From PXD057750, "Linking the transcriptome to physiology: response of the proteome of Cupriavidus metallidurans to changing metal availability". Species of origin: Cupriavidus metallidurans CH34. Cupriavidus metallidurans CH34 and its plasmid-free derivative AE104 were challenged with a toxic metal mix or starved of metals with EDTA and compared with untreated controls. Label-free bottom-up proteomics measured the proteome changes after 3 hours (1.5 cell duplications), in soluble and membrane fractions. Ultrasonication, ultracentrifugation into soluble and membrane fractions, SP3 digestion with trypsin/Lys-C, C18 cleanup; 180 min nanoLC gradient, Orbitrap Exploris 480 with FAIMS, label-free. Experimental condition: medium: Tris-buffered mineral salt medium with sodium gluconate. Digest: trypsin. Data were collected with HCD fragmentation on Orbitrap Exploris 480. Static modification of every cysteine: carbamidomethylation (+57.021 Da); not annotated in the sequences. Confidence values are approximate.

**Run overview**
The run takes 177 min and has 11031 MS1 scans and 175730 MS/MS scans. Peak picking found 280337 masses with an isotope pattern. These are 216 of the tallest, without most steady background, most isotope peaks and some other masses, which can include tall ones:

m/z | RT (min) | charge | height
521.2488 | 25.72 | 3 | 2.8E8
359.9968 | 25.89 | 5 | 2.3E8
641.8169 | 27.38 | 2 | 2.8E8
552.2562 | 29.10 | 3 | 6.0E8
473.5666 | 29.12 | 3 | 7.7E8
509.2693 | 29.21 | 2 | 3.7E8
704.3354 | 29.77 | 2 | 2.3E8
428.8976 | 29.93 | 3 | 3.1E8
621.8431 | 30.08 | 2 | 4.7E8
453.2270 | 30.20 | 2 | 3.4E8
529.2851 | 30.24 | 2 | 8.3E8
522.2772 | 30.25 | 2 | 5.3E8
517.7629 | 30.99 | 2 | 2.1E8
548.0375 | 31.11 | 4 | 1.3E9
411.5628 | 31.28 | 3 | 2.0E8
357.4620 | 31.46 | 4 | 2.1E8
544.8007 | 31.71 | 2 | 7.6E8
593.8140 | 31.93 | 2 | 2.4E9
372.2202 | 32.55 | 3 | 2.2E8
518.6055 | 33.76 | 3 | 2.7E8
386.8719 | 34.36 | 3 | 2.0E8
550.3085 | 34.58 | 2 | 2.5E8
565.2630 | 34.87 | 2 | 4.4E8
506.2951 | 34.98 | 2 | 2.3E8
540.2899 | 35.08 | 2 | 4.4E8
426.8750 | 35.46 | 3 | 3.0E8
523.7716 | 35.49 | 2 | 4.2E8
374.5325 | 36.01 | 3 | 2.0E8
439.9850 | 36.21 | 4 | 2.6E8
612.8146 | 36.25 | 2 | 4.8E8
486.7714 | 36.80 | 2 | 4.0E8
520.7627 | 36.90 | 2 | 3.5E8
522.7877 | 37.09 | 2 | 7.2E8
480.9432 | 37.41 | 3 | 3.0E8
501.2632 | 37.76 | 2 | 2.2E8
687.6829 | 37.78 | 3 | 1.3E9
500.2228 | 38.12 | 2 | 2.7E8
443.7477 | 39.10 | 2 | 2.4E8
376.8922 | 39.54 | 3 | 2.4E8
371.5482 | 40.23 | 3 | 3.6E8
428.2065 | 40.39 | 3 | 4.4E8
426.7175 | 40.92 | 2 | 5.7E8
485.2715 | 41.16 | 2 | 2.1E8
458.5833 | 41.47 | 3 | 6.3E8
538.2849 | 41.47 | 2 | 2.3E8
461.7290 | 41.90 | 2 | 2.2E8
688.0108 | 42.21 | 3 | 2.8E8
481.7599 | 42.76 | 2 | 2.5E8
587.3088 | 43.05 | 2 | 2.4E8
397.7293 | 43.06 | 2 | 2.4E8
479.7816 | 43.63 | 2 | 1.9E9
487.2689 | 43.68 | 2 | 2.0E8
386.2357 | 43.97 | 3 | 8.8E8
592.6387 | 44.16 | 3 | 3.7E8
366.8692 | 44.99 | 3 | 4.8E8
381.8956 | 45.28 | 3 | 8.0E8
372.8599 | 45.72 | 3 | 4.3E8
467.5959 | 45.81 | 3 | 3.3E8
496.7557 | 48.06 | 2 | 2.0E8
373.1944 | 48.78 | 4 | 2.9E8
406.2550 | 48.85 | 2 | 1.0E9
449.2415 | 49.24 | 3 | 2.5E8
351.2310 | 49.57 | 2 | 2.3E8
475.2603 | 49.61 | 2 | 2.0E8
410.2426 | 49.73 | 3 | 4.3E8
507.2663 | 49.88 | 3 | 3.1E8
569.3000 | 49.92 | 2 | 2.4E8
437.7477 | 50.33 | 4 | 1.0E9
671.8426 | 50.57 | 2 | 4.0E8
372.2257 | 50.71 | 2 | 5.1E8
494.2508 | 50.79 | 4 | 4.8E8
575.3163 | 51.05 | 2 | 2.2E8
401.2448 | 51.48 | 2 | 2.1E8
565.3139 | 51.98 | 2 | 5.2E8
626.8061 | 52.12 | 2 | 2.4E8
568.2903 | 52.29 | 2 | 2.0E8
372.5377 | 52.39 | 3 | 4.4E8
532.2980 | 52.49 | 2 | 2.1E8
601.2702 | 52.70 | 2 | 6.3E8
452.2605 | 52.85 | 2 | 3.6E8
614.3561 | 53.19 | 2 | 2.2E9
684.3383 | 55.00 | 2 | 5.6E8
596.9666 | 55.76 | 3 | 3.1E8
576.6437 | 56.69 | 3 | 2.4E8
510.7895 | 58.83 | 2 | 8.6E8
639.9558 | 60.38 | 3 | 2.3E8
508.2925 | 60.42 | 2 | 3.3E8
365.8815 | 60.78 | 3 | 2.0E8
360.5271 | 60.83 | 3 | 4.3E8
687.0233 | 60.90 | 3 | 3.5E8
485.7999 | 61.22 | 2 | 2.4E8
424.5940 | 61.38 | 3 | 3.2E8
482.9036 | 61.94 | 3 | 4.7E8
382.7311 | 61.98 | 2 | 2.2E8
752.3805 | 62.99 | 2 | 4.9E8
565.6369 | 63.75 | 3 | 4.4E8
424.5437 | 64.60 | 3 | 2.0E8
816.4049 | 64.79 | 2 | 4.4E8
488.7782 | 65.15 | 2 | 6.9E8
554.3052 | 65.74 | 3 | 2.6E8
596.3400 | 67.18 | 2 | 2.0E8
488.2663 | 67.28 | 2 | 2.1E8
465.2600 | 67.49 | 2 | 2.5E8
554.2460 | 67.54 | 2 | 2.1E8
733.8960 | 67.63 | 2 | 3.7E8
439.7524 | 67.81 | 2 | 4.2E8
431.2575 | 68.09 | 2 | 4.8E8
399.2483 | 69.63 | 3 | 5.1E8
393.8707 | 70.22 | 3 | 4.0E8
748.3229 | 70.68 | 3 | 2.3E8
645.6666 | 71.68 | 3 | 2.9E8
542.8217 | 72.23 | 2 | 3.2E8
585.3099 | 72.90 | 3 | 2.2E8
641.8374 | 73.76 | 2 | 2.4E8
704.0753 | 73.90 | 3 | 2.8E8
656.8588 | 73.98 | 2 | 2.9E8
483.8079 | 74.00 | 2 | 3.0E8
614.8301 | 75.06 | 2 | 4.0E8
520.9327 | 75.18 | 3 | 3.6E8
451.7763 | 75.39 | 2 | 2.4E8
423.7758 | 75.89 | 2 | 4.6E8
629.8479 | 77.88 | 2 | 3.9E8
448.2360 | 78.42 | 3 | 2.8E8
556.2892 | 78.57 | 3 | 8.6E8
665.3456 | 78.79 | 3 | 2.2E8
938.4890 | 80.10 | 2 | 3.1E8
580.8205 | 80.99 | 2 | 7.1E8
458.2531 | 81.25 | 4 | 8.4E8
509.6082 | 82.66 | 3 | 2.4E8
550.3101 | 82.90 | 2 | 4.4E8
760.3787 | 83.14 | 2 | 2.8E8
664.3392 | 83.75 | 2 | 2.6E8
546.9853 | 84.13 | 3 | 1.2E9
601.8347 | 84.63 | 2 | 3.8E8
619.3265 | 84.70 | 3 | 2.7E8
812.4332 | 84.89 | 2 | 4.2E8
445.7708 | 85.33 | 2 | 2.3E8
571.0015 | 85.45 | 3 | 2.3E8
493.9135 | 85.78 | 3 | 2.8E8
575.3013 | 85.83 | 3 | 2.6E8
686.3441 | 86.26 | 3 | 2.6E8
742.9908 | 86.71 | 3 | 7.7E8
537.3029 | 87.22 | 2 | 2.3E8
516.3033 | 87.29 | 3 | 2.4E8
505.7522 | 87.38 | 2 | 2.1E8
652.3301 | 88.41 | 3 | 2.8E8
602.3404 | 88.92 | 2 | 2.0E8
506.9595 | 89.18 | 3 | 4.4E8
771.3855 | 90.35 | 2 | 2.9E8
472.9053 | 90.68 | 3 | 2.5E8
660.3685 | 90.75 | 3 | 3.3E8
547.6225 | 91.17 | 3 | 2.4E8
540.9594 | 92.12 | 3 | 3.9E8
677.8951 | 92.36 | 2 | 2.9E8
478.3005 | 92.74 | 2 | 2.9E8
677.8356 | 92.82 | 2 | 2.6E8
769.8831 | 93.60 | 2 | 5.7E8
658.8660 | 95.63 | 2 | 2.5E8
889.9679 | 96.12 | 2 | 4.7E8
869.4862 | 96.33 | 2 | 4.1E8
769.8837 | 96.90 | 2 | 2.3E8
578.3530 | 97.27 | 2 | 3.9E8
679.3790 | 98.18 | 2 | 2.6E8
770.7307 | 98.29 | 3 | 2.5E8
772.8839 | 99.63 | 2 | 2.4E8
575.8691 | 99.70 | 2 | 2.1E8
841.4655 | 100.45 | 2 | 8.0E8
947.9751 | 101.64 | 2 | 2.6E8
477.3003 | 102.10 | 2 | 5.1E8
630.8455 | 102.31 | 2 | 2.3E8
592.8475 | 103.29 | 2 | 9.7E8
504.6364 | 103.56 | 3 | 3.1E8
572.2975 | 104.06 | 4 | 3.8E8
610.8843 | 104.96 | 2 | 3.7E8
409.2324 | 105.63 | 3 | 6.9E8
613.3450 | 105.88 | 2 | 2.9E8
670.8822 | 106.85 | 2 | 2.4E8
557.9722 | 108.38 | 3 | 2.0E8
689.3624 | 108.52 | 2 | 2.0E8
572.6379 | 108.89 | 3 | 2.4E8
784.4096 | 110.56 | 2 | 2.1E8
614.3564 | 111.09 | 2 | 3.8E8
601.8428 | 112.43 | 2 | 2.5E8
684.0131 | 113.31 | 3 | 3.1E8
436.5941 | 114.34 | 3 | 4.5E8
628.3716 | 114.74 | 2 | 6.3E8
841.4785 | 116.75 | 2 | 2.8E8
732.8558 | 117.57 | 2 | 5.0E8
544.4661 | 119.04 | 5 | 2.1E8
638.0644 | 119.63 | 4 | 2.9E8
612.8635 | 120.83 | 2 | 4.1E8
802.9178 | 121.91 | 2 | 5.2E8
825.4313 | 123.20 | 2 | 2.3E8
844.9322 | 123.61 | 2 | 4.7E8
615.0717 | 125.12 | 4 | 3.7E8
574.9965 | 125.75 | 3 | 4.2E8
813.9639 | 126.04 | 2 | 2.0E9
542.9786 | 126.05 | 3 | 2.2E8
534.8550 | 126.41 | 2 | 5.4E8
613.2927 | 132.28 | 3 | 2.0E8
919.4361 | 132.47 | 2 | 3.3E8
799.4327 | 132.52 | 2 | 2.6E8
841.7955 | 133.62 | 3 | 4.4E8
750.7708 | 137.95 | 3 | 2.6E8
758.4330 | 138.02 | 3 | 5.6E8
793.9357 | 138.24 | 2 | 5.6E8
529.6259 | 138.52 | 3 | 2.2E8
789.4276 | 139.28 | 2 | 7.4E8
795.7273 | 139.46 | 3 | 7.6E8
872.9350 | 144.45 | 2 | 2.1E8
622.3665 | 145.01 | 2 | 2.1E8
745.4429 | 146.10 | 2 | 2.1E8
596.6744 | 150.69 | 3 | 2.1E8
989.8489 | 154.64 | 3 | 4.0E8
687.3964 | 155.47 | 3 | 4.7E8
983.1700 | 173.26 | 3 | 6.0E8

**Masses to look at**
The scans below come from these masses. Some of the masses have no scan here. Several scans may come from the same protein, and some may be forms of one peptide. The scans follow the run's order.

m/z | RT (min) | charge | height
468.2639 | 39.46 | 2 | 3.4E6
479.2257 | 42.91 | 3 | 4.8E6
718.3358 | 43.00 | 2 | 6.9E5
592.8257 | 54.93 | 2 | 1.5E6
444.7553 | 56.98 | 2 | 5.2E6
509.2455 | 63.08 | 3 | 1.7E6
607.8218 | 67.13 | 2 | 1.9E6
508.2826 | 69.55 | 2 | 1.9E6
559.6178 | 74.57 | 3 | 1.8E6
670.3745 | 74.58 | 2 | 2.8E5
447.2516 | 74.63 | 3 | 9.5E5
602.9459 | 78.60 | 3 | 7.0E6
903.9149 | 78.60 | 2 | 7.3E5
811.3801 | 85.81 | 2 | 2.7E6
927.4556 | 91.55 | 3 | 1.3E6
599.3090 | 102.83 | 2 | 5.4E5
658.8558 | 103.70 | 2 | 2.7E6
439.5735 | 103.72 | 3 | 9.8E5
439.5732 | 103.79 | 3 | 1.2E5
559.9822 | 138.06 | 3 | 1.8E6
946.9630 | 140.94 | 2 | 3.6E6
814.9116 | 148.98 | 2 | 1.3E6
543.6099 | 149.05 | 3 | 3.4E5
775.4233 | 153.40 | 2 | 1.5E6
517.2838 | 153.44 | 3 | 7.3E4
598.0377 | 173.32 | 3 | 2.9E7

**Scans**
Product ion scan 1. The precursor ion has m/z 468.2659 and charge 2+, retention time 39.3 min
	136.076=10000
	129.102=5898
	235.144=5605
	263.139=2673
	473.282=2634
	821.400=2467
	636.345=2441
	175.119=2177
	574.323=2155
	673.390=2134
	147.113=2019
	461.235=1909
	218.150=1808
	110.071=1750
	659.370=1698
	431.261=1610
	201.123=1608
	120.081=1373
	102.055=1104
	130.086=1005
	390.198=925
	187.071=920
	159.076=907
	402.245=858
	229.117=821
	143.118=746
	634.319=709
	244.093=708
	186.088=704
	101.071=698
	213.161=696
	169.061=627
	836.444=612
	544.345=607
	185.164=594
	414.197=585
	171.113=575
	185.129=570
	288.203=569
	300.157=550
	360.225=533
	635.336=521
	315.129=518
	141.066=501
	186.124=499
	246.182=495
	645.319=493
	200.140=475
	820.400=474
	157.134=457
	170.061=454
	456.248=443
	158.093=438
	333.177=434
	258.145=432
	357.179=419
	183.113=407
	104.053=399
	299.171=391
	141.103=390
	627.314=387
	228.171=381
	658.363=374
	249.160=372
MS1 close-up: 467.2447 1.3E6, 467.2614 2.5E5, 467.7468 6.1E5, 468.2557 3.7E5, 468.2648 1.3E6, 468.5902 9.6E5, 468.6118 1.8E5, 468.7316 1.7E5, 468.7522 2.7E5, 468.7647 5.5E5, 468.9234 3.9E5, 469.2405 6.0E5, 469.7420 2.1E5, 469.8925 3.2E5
Peak identities: 147.11 [y1] | 218.15 [y2] | 333.18 [y3] | 390.20 [y4] | 461.24 [y5] | 574.32 [y6] | 673.39 [y7] | 263.14 [b2] | 129.10 [y1-H2O] | 130.09 [y1-NH3] | 200.14 [y2-H2O] | 201.12 [y2-NH3] | 235.14 [a2] | 157.13 [int LA-CO] | 159.08 [int DA-CO] | 185.13 [int LA] | 185.16 [int VL-CO] | 187.07 [int DA] | 213.16 [int VL] | 244.09 [int AGD] | 315.13 [int AGDA] | 357.18 [int LAGD] | 136.08 [immonium Y]
Putative peptide: VYVLAGDAK
Confidence: 90%
Also possible: -

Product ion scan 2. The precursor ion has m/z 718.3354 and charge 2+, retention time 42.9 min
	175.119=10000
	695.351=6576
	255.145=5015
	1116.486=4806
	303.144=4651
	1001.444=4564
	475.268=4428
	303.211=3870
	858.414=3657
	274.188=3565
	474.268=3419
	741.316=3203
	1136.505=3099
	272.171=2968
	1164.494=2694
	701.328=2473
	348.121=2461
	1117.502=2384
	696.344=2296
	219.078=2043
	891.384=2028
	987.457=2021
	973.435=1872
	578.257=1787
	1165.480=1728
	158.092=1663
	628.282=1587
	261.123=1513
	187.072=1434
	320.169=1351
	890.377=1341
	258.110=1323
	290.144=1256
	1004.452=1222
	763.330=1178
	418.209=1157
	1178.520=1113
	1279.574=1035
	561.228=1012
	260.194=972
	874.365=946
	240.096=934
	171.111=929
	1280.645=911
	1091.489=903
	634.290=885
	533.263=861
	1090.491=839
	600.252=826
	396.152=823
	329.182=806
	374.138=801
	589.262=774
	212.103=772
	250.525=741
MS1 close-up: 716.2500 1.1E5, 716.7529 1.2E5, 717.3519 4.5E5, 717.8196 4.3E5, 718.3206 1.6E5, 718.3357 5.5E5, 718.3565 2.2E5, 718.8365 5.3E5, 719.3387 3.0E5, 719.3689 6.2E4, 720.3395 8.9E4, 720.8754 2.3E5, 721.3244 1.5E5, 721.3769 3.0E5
Peak identities: 175.12 [y1] | 272.17 [y2] | 695.35 [y5] | 858.41 [y6] | 987.46 [y7] | 320.17 [b2] | 578.26 [b4] | 741.32 [b5] | 1001.44 [b7] | 1164.49 [b8] | 158.09 [y1-NH3] | 255.15 [y2-NH3] | 418.21 [y3-NH3] | 303.14 [b2-NH3] | 561.23 [b4-NH3] | 973.44 [a7] | 1136.51 [a8] | 261.12 [int YP]
Putative peptide: YREEYPYYPR
Confidence: 99%
Also possible: -

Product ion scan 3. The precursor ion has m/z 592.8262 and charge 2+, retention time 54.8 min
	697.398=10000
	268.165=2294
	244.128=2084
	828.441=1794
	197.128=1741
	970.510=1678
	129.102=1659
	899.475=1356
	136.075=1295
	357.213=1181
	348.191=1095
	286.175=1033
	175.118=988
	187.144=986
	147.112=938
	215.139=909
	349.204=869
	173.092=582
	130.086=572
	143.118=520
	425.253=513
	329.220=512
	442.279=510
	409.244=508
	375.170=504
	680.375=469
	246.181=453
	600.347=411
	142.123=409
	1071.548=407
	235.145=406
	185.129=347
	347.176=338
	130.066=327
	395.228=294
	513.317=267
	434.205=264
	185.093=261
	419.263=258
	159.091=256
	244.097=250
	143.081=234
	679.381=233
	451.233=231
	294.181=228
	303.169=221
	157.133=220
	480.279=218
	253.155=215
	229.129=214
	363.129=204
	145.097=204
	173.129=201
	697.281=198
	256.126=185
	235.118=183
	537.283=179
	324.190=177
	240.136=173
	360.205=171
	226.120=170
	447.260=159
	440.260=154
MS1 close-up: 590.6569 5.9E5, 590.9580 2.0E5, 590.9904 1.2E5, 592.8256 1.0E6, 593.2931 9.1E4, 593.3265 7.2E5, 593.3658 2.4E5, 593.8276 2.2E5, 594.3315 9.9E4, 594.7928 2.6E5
Peak identities: 175.12 [y1] | 442.28 [y4] | 513.32 [y5] | 600.35 [y6] | 697.40 [y7] | 349.20 [y7 2+] | 828.44 [y8] | 899.48 [y9] | 970.51 [y10] | 1071.55 [y11] | 215.14 [b2] | 286.18 [b3] | 357.21 [b4] | 229.13 [y2-NH3] | 425.25 [y4-NH3] | 679.38 [y7-H2O] | 680.38 [y7-NH3] | 197.13 [b2-H2O] | 268.17 [b3-H2O] | 187.14 [a2] | 329.22 [a4] | 143.08 [int AA] | 145.10 [int TA-CO] | 173.09 [int TA] | 185.09 [int PS] | 226.12 [int TAA-H2O] | 244.13 [int TAA] | 375.17 [int TAAM]
Putative peptide: ITAAMPSAPVAR
Confidence: 99%
Also possible: -

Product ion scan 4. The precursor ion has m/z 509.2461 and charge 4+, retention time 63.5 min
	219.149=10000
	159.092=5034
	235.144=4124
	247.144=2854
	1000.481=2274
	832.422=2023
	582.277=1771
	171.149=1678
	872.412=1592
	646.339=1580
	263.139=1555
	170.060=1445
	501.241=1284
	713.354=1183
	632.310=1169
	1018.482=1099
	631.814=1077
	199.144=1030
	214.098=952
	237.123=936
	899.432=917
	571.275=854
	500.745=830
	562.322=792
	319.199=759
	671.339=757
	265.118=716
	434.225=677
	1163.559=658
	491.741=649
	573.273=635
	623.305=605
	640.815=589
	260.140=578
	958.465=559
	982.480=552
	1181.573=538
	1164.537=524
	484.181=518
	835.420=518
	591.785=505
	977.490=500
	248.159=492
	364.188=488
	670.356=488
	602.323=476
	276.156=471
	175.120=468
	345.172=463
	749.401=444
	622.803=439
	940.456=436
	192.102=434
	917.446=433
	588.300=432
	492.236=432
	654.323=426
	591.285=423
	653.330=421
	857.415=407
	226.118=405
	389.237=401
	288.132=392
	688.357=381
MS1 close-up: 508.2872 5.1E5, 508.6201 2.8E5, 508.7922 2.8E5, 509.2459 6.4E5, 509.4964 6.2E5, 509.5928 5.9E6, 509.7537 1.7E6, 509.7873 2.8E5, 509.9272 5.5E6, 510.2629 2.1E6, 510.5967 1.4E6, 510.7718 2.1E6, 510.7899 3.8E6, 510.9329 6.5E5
Peak identities: 175.12 [y1] | 688.36 [y5] | 835.42 [y6] | 977.49 [y8] | 571.28 [b5] | 671.34 [y5-NH3] | 654.32 [b6-H2O]
Putative peptide: ARDLDTCPQAAFTQFHR
Confidence: 60%
Also possible: -

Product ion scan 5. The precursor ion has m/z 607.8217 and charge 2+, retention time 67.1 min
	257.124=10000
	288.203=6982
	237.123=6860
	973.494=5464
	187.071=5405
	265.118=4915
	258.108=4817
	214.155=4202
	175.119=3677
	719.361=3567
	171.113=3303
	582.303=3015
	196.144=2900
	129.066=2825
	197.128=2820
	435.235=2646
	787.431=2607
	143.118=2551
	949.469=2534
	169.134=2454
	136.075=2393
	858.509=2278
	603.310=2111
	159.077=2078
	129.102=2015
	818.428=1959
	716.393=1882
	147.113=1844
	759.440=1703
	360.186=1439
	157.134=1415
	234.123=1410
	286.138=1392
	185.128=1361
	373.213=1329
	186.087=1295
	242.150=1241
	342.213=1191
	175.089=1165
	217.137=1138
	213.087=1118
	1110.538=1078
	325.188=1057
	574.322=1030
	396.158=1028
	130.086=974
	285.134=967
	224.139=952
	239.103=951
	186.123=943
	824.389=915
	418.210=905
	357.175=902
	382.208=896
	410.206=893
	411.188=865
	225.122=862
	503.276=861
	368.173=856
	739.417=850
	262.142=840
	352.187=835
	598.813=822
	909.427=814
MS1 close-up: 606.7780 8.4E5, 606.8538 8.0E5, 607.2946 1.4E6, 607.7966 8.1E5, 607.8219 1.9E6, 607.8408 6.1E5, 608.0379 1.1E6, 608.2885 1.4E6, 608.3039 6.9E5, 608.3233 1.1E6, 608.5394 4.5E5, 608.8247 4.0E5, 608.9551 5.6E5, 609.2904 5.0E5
Peak identities: 175.12 [y1] | 288.20 [y2] | 603.31 [y5] | 716.39 [y6] | 787.43 [y7] | 973.49 [y9] | 242.15 [b2] | 224.14 [b2-H2O] | 225.12 [b2-NH3] | 410.21 [b4-H2O] | 411.19 [b4-NH3] | 909.43 [b9-H2O] | 214.16 [a2] | 598.81 [p-H2O 2+] | 258.11 [int GEA]
Putative peptide: QIGEALAEDIR
Confidence: 99%
Also possible: -

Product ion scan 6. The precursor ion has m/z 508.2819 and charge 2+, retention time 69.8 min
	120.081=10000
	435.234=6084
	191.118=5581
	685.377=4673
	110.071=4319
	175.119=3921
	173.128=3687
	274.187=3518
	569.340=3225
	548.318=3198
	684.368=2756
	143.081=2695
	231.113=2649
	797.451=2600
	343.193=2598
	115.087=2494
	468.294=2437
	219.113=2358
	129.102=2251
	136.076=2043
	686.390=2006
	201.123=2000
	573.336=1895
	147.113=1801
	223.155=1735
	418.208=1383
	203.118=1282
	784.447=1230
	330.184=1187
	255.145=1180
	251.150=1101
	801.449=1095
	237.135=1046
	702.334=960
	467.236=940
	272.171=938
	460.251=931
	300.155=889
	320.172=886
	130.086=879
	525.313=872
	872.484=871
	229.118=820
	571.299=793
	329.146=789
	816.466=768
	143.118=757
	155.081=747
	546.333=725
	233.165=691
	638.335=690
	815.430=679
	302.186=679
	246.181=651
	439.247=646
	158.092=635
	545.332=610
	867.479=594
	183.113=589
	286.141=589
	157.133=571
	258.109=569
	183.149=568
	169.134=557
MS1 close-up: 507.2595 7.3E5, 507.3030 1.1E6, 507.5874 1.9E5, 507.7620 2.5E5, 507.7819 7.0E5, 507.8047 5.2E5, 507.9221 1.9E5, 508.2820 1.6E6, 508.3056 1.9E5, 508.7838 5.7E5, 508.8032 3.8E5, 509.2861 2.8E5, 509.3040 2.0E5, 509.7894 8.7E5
Peak identities: 175.12 [y1] | 272.17 [y2] | 468.29 [y4] | 569.34 [y5] | 684.37 [y6] | 797.45 [y7] | 219.11 [b2] | 158.09 [y1-NH3] | 255.15 [y2-NH3] | 191.12 [a2] | 120.08 [immonium F]
Putative peptide: AFLDTPVPR
Confidence: 99%
Also possible: -

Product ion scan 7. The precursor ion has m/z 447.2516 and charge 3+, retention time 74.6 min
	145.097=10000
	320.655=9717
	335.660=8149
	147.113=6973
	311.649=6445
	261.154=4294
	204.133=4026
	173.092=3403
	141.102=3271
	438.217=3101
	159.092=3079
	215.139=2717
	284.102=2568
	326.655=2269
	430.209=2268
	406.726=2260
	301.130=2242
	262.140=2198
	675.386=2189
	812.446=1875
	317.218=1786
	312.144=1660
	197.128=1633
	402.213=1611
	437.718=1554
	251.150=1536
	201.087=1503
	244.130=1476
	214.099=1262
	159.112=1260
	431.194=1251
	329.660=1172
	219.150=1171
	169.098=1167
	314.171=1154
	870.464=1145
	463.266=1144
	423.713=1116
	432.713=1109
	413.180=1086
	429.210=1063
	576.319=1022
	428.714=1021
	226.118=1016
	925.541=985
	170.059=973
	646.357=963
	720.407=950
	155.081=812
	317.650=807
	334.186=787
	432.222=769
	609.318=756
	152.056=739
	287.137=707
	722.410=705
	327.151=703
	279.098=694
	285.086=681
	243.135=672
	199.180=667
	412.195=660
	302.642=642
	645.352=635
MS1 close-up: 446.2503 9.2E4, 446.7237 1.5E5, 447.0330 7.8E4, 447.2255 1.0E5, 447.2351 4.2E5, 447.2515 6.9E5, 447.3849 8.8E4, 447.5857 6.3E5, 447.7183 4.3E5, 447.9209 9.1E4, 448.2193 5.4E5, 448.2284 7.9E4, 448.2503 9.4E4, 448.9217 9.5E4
Peak identities: 147.11 [y1] | 204.13 [y2] | 317.22 [y3] | 159.11 [y3 2+] | 576.32 [y5] | 675.39 [y6] | 812.45 [y7] | 406.73 [y7 2+] | 463.27 [y8 2+] | 173.09 [b2] | 155.08 [b2-H2O] | 145.10 [a2] | 314.17 [int AEI] | 430.21 [int QMLG]
Putative peptide: TAEILHVQMLGK
Confidence: 99%
Also possible: -

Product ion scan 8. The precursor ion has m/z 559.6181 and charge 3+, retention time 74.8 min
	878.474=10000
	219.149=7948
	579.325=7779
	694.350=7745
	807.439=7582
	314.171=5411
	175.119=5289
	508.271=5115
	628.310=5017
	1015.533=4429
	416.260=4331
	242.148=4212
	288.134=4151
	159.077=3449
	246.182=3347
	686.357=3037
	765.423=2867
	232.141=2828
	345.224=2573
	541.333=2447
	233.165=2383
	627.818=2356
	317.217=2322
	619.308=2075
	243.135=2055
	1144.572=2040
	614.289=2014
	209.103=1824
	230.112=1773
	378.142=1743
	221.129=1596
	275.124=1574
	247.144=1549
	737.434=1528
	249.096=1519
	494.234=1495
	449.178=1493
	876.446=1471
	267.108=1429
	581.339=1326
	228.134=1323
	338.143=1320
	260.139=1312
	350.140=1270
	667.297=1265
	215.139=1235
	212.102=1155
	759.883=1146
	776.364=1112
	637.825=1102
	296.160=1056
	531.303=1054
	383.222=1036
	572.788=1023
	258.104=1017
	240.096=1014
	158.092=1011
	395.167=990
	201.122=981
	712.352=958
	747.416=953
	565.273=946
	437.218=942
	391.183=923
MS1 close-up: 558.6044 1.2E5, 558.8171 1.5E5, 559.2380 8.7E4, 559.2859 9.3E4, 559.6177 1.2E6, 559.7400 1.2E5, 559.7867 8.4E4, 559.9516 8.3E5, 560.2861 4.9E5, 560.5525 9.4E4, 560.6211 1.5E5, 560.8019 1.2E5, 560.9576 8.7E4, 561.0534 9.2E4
Peak identities: 175.12 [y1] | 232.14 [y2] | 345.22 [y3] | 416.26 [y4] | 579.33 [y5] | 694.35 [y6] | 807.44 [y7] | 878.47 [y8] | 1015.53 [y9] | 508.27 [y9 2+] | 1144.57 [y10] | 572.79 [y10 2+] | 686.36 [y12 2+] | 759.88 [y13 2+] | 159.08 [b2] | 158.09 [y1-NH3] | 627.82 [y11-H2O 2+] | 628.31 [y11-NH3 2+] | 288.13 [b3-H2O] | 391.18 [b7-H2O 2+] | 209.10 [int HA] | 219.15 [int FV-CO] | 228.13 [int VQ] | 242.15 [int AIG] | 247.14 [int FV] | 267.11 [int EH] | 338.14 [int EHA] | 395.17 [int QEH] | 437.22 [int HAID] | 494.23 [int VQEH]
Putative peptide: GTFVQEHAIDYAIGR
Confidence: 99%
Also possible: -

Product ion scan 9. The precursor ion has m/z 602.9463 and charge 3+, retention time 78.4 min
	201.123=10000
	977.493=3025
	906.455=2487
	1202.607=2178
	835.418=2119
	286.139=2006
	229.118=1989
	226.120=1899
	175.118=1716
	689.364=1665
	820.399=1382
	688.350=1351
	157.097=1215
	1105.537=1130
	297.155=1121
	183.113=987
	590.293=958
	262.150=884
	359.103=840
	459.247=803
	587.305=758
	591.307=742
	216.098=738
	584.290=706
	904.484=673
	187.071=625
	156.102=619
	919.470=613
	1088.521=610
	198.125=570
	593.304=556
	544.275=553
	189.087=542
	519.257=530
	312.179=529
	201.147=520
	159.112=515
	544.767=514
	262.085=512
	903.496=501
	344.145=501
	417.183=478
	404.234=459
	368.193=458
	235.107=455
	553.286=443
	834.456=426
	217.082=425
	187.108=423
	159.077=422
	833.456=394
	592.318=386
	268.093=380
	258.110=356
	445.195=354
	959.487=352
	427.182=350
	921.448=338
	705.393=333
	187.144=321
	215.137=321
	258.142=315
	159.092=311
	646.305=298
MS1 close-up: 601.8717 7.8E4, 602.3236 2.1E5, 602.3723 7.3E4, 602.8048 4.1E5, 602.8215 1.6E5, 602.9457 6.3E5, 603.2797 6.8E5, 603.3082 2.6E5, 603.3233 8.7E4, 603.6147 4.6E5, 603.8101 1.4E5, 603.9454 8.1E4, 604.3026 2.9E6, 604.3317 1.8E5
Peak identities: 175.12 [y1] | 312.18 [y2] | 459.25 [y3] | 587.31 [y4] | 688.35 [y5] | 835.42 [y6] | 906.46 [y7] | 977.49 [y8] | 553.29 [y9 2+] | 1202.61 [y10] | 229.12 [b2] | 344.15 [b3] | 445.20 [b4] | 959.49 [y8-H2O] | 1088.52 [y9-NH3] | 544.28 [y9-H2O 2+] | 544.77 [y9-NH3 2+] | 427.18 [b4-H2O] | 201.12 [a2] | 189.09 [int DT-CO] | 198.13 [int PQ-CO] | 217.08 [int DT] | 226.12 [int PQ] | 262.09 [int TC] | 297.16 [int PQA] | 368.19 [int PQAA]
Putative peptide: DLDTCPQAAFTQFHR
Confidence: 99%
Also possible: -

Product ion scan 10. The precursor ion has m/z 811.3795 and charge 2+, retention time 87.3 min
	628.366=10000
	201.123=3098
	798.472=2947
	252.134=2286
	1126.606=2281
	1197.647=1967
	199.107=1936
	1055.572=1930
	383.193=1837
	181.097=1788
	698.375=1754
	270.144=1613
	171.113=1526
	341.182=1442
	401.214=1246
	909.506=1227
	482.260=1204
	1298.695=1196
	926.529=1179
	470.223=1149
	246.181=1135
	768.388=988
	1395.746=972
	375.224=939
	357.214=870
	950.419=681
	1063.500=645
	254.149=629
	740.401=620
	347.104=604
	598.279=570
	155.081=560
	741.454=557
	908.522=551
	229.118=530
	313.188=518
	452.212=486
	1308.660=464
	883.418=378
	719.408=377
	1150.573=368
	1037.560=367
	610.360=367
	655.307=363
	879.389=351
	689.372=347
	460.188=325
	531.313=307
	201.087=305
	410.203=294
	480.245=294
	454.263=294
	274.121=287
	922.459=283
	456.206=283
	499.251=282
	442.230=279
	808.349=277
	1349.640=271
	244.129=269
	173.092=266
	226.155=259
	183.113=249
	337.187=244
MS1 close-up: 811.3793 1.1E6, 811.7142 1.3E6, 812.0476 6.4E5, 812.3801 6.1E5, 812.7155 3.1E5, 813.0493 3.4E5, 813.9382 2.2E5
Peak identities: 401.21 [y3] | 808.35 [y6] | 879.39 [y7] | 950.42 [y8] | 1063.50 [y9] | 274.12 [b2] | 460.19 [b4]
Putative peptide: LCADVLAAYEDPER
Confidence: 90%
Also possible: -

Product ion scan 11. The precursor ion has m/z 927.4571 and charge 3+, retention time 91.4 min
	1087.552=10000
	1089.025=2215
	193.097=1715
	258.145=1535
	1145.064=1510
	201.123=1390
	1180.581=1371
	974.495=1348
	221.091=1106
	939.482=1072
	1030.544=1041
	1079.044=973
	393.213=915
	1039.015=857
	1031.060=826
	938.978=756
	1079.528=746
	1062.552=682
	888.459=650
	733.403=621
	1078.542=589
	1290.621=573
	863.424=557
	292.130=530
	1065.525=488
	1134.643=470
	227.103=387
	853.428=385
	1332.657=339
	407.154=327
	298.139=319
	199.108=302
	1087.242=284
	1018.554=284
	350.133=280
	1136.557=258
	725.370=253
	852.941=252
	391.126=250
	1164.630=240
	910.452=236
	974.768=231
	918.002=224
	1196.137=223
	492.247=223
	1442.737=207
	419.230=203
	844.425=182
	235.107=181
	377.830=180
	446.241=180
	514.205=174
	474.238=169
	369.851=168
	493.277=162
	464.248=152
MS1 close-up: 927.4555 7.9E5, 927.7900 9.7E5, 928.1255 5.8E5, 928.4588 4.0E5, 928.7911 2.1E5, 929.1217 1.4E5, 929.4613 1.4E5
Peak identities: 733.40 [y7] | 1018.55 [y9] | 852.94 [y15 2+] | 888.46 [y16 2+] | 938.98 [y17 2+] | 974.50 [y18 2+] | 1039.02 [y19 2+] | 1087.55 [y20 2+] | 1145.06 [y21 2+] | 1180.58 [y22 2+] | 1290.62 [y24 2+] | 201.12 [b2] | 258.15 [b3] | 492.25 [b5] | 844.43 [y8-H2O] | 1332.66 [y12-NH3] | 1078.54 [y20-H2O 2+] | 1079.04 [y20-NH3 2+] | 1136.56 [y21-NH3 2+] | 474.24 [b5-H2O] | 193.10 [int GY-CO] | 199.11 [int PE-CO] | 221.09 [int GY] | 227.10 [int PE] | 235.11 [int YA] | 292.13 [int GYA] | 298.14 [int PEA] | 350.13 [int YAD] | 939.48 [y17 2+ iso1]
Putative peptide: SLGYADPEATANQLTTEREPVSGFAR
Confidence: 90%
Also possible: -

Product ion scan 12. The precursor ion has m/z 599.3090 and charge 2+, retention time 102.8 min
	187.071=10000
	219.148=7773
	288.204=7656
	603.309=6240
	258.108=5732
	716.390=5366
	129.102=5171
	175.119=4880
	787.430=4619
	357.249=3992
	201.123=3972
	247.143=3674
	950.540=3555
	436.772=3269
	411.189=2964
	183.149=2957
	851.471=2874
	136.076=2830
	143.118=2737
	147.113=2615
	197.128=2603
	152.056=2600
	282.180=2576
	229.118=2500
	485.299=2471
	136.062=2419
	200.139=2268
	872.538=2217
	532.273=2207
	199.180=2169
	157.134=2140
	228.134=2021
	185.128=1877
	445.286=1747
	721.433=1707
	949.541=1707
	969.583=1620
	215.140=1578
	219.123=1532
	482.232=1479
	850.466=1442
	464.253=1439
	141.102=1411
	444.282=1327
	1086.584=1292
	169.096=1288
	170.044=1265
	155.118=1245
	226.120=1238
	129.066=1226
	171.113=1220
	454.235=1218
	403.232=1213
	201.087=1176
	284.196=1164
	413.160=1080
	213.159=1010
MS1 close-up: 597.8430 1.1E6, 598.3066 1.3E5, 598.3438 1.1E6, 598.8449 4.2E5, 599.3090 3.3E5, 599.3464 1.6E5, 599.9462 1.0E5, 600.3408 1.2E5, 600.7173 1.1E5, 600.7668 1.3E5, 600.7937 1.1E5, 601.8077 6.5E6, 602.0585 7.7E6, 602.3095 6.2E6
Against scan 5, this peptide measures about 17.03 Da lighter. Recurring here: scan 5's y1, y2, y5, y6 and y7.
Peak identities: 175.12 [y1] | 288.20 [y2] | 403.23 [y3] | 532.27 [y4] | 603.31 [y5] | 716.39 [y6] | 787.43 [y7] | 1086.58 [y10] | 411.19 [b4] | 482.23 [b5] | 197.13 [a2] | 258.11 [int GEA]
Putative peptide: (-17.03)-QIGEALAEDIR
Confidence: 99%
Also possible: -

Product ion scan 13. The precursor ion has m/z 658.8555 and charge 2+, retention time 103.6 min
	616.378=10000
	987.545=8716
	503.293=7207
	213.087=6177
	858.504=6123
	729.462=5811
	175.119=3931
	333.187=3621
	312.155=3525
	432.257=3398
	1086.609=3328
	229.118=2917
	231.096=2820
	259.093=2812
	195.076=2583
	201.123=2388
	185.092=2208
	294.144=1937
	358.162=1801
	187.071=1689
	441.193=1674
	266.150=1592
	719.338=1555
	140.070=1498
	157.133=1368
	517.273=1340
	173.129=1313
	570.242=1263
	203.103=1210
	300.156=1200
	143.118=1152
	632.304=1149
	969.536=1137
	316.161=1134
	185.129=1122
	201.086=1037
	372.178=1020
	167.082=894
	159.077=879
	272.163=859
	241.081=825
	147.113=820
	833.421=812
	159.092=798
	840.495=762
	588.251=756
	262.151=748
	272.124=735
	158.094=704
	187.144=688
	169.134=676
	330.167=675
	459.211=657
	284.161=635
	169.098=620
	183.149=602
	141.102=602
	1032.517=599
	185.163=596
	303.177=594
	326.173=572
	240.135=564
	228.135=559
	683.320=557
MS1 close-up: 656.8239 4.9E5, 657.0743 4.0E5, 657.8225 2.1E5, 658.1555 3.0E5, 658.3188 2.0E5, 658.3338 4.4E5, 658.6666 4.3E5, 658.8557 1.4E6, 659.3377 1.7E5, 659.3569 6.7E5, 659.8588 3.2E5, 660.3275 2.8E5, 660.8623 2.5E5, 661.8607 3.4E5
Peak identities: 175.12 [y1] | 262.15 [y2] | 333.19 [y3] | 432.26 [y4] | 503.29 [y5] | 616.38 [y6] | 729.46 [y7] | 858.50 [y8] | 987.55 [y9] | 1086.61 [y10] | 231.10 [b2] | 330.17 [b3] | 459.21 [b4] | 588.25 [b5] | 158.09 [y1-NH3] | 316.16 [y3-NH3] | 840.50 [y8-H2O] | 969.54 [y9-H2O] | 213.09 [b2-H2O] | 312.16 [b3-H2O] | 441.19 [b4-H2O] | 570.24 [b5-H2O] | 683.32 [b6-H2O] | 203.10 [a2] | 157.13 [int LA-CO] | 159.08 [int AS] | 173.13 [int TV-CO] | 185.13 [int LA] | 201.12 [int TV] | 229.12 [int VE] | 241.08 [int EE-H2O] | 259.09 [int EE] | 358.16 [int VEE] | 372.18 [int EEI]
Putative peptide: ETVEEILAVASR
Confidence: 99%
Also possible: -

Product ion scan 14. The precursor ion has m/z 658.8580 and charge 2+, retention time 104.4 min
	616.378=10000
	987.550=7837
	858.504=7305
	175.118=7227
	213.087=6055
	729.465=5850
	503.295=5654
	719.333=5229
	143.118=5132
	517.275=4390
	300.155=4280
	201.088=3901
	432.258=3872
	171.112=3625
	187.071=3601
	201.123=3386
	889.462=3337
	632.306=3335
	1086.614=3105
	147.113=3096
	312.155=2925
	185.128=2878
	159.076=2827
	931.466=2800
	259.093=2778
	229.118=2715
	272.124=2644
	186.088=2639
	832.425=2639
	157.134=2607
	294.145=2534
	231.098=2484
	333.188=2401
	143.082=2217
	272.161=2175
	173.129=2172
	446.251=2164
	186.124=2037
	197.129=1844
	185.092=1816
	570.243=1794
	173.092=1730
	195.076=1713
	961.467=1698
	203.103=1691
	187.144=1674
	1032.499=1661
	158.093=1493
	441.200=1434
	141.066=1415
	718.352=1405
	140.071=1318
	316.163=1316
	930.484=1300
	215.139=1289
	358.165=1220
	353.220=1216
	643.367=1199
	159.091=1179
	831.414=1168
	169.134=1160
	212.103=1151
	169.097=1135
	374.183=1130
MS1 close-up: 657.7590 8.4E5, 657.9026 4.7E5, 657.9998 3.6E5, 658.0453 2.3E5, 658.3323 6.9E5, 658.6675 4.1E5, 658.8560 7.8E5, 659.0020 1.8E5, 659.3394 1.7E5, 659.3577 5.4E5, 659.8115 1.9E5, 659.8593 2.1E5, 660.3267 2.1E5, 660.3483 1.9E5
Same precursor as scan 13. The peaks in common include that scan's y3, y4, y5, y6, y7, y8, y9 and y10.
Peak identities: 175.12 [y1] | 333.19 [y3] | 432.26 [y4] | 503.30 [y5] | 616.38 [y6] | 729.47 [y7] | 858.50 [y8] | 987.55 [y9] | 1086.61 [y10] | 231.10 [b2] | 158.09 [y1-NH3] | 316.16 [y3-NH3] | 213.09 [b2-H2O] | 312.16 [b3-H2O] | 441.20 [b4-H2O] | 570.24 [b5-H2O] | 203.10 [a2]
Putative peptide: ETVEEILAVASR
Confidence: 99%
Also possible: -

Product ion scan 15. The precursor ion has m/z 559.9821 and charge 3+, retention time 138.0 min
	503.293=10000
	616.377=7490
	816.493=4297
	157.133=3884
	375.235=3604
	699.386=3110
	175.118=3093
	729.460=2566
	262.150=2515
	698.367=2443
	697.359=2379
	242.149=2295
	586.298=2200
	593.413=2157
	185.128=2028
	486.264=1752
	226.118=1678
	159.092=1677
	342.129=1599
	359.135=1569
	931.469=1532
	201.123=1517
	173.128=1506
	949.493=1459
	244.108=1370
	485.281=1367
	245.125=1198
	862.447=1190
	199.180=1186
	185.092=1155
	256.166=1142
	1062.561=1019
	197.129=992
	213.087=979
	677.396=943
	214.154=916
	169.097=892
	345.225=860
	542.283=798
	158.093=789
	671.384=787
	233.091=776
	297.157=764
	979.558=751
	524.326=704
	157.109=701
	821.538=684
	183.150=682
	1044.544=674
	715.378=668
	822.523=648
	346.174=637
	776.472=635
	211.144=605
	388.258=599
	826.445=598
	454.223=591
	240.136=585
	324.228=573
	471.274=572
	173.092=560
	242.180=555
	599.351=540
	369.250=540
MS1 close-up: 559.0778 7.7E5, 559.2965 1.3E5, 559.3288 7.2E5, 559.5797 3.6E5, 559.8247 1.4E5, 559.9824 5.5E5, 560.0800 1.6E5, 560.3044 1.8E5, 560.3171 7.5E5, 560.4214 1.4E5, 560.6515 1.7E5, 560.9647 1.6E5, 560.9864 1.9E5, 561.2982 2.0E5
Peak identities: 175.12 [y1] | 262.15 [y2] | 375.24 [y3] | 503.29 [y4] | 616.38 [y5] | 729.46 [y6] | 816.49 [y7] | 979.56 [y8] | 471.27 [b4] | 586.30 [b5] | 699.39 [b6] | 862.45 [b7] | 1062.56 [b9] | 157.11 [y1-H2O] | 158.09 [y1-NH3] | 245.13 [y2-NH3] | 485.28 [y4-H2O] | 486.26 [y4-NH3] | 599.35 [y5-NH3] | 211.14 [b2-NH3] | 931.47 [b8-H2O] | 1044.54 [b9-H2O] | 671.38 [a6] | 173.13 [int SL-CO] | 201.12 [int SL] | 214.15 [int LQ-CO] | 242.15 [int LQ] | 244.11 [int GW] | 359.14 [int GWD] | 159.09 [immonium W]
Putative peptide: KVGWDLYSLLQISR
Confidence: 99%
Also possible: -

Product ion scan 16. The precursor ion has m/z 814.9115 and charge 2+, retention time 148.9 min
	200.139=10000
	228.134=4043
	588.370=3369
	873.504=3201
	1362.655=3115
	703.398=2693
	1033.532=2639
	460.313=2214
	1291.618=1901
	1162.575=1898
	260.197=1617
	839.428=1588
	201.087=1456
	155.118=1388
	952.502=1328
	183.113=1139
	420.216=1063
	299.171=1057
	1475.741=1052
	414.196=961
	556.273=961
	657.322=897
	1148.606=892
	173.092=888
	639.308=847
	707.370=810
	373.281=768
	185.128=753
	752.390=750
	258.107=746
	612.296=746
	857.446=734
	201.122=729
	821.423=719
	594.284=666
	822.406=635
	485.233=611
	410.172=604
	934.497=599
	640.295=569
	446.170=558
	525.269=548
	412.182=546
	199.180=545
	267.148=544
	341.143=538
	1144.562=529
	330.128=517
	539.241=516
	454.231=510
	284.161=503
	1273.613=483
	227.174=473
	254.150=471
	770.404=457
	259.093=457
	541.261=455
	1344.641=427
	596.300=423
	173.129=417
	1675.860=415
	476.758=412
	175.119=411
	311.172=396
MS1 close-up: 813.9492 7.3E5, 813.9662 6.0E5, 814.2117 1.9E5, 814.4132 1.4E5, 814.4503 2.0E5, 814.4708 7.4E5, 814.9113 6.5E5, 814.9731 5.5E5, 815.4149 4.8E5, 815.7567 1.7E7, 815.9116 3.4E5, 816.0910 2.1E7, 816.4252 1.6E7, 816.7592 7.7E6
Peak identities: 175.12 [y1] | 952.50 [y8] | 476.76 [y8 2+] | 1148.61 [y10] | 410.17 [b3] | 934.50 [y8-H2O] | 1033.53 [y9-H2O] | 267.15 [a2]
Putative peptide: FFDAPVGMIFTIDR
Confidence: 90%
Also possible: -
Probable co-eluting peptide: NIADAATLSLIAEECGLDGASLLK, charge 3, m/z 815.76; its peaks: 228.13 [b2] | 260.20 [y2] | 299.17 [b3] | 373.28 [y3] | 414.20 [b4] | 460.31 [y4] | 485.23 [b5] | 556.27 [b6] | 588.37 [y6] | 657.32 [b7] | 703.40 [y7] | 770.40 [b8] | 873.50 [y9] | 1162.58 [y11] | 1291.62 [y12] | 1362.66 [y13] | 1475.74 [y14] | 1675.86 [y16]

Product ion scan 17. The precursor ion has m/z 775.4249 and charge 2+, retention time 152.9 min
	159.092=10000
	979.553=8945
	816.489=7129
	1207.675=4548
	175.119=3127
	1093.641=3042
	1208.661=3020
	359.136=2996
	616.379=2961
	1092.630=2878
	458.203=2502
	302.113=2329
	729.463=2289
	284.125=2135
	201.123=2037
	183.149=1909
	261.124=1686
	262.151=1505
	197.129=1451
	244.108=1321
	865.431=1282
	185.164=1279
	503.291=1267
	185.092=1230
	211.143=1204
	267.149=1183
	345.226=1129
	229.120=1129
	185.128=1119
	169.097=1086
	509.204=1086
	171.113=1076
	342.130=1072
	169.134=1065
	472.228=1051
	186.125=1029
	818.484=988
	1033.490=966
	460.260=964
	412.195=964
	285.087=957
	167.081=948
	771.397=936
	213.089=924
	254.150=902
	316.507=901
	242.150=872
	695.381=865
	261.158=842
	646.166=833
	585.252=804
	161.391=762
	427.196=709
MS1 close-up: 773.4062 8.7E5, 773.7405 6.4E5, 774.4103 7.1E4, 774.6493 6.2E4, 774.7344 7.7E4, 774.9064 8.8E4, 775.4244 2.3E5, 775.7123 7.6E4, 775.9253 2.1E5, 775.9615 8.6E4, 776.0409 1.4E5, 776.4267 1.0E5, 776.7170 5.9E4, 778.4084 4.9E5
Compared with scan 15, the neutral mass is about 128.09 Da lighter. Recurring here: that scan's y1, y2, y4, y5, y6, y7 and y8. Moved by the same mass: that scan's b5 to 458.20 (b4 here).
Peak identities: 175.12 [y1] | 262.15 [y2] | 503.29 [y4] | 616.38 [y5] | 729.46 [y6] | 816.49 [y7] | 979.55 [y8] | 1092.63 [y9] | 1207.68 [y10] | 458.20 [b4] | 201.12 [int SL] | 229.12 [int DL] | 242.15 [int LQ] | 244.11 [int GW] | 302.11 [int WD] | 359.14 [int GWD] | 159.09 [immonium W] | 1093.64 [y9 iso1]
Putative peptide: VGWDLYSLLQISR
Confidence: 99%
Also possible: -

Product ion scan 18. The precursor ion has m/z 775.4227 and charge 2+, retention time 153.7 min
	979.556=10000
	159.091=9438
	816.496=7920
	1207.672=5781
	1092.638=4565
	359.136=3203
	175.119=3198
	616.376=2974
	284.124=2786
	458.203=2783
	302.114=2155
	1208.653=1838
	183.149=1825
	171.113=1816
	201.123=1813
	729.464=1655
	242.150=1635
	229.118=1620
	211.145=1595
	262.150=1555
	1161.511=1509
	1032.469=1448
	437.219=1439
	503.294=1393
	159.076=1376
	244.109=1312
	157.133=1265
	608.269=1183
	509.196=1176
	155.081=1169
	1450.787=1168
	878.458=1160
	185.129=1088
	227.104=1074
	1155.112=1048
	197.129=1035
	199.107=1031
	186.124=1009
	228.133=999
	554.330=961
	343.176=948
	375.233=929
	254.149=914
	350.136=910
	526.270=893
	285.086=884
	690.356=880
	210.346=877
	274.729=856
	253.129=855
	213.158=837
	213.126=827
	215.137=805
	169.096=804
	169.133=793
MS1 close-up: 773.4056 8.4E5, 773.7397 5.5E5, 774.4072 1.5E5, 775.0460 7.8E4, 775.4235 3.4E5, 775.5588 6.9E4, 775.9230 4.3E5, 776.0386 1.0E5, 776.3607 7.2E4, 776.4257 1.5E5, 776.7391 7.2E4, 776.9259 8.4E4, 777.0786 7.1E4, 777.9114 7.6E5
Same precursor as scan 17. Shared peaks include that scan's y2, y4, y5, y6, y7, y8, y9 and y10.
Peak identities: 175.12 [y1] | 262.15 [y2] | 375.23 [y3] | 503.29 [y4] | 616.38 [y5] | 729.46 [y6] | 816.50 [y7] | 979.56 [y8] | 1092.64 [y9] | 1207.67 [y10] | 1450.79 [y12] | 343.18 [b3] | 458.20 [b4] | 201.12 [int SL] | 229.12 [int DL] | 242.15 [int LQ] | 244.11 [int GW] | 302.11 [int WD] | 359.14 [int GWD] | 159.09 [immonium W]
Putative peptide: VGWDLYSLLQISR
Confidence: 99%
Also possible: -

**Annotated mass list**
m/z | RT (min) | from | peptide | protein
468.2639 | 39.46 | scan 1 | VYVLAGDAK | Nitroreductase (Q1LP37)
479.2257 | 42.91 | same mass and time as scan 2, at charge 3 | YREEYPYYPR | Nitroreductase (Q1LP37)
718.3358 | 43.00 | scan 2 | YREEYPYYPR | Nitroreductase (Q1LP37)
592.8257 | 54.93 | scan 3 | ITAAMPSAPVAR | phnF
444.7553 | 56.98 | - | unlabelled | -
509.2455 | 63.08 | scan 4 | ARDLDTCPQAAFTQFHR (uncertain) | Nitroreductase (Q1LP37), if the peptide is right
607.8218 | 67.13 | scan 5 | QIGEALAEDIR | phnF
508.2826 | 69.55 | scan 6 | AFLDTPVPR | Nitroreductase (Q1LP37)
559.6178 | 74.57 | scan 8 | GTFVQEHAIDYAIGR | phnF
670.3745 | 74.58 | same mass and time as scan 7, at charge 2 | TAEILHVQMLGK | phnF
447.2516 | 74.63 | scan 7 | TAEILHVQMLGK | phnF
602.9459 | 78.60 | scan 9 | DLDTCPQAAFTQFHR | Nitroreductase (Q1LP37)
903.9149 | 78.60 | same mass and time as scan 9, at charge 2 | DLDTCPQAAFTQFHR | Nitroreductase (Q1LP37)
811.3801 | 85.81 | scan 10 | LCADVLAAYEDPER | Nitroreductase (Q1LP37)
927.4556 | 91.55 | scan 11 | SLGYADPEATANQLTTEREPVSGFAR | Nitroreductase (Q1LP37)
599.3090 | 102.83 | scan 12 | (-17.03)-QIGEALAEDIR | phnF
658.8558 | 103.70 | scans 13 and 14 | ETVEEILAVASR | Nitroreductase (Q1LP37)
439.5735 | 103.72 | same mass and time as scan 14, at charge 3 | ETVEEILAVASR | Nitroreductase (Q1LP37)
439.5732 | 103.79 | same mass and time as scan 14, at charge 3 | ETVEEILAVASR | Nitroreductase (Q1LP37)
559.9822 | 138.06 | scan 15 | KVGWDLYSLLQISR | Nitroreductase (Q1LP37)
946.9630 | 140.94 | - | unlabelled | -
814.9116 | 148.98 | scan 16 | FFDAPVGMIFTIDR | Nitroreductase (Q1LP37)
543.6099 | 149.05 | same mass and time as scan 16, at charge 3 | FFDAPVGMIFTIDR | Nitroreductase (Q1LP37)
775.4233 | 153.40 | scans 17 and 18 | VGWDLYSLLQISR | Nitroreductase (Q1LP37)
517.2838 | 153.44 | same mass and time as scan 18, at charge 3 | VGWDLYSLLQISR | Nitroreductase (Q1LP37)
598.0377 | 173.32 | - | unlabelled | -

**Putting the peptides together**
- Scans 1, 2, 6, 9, 10, 11, 13, 14, 15, 16, 17 and 18: 10 peptides of Nitroreductase (Rmet_1203, Q1LP37). These scans cover residues 22-42, 54-62, 65-78, 82-91, 103-116, 132-145, 170-184 and 203-228 of its 231 residues. Scan 4 may belong here too.
- Scans 3, 5, 7, 8 and 12: 4 peptides of DNA-binding transcriptional regulator of phosphonate uptake and biodegradation (phnF, Q1LQC3). These scans cover residues 24-34, 81-95, 134-145 and 195-206 of its 251 residues.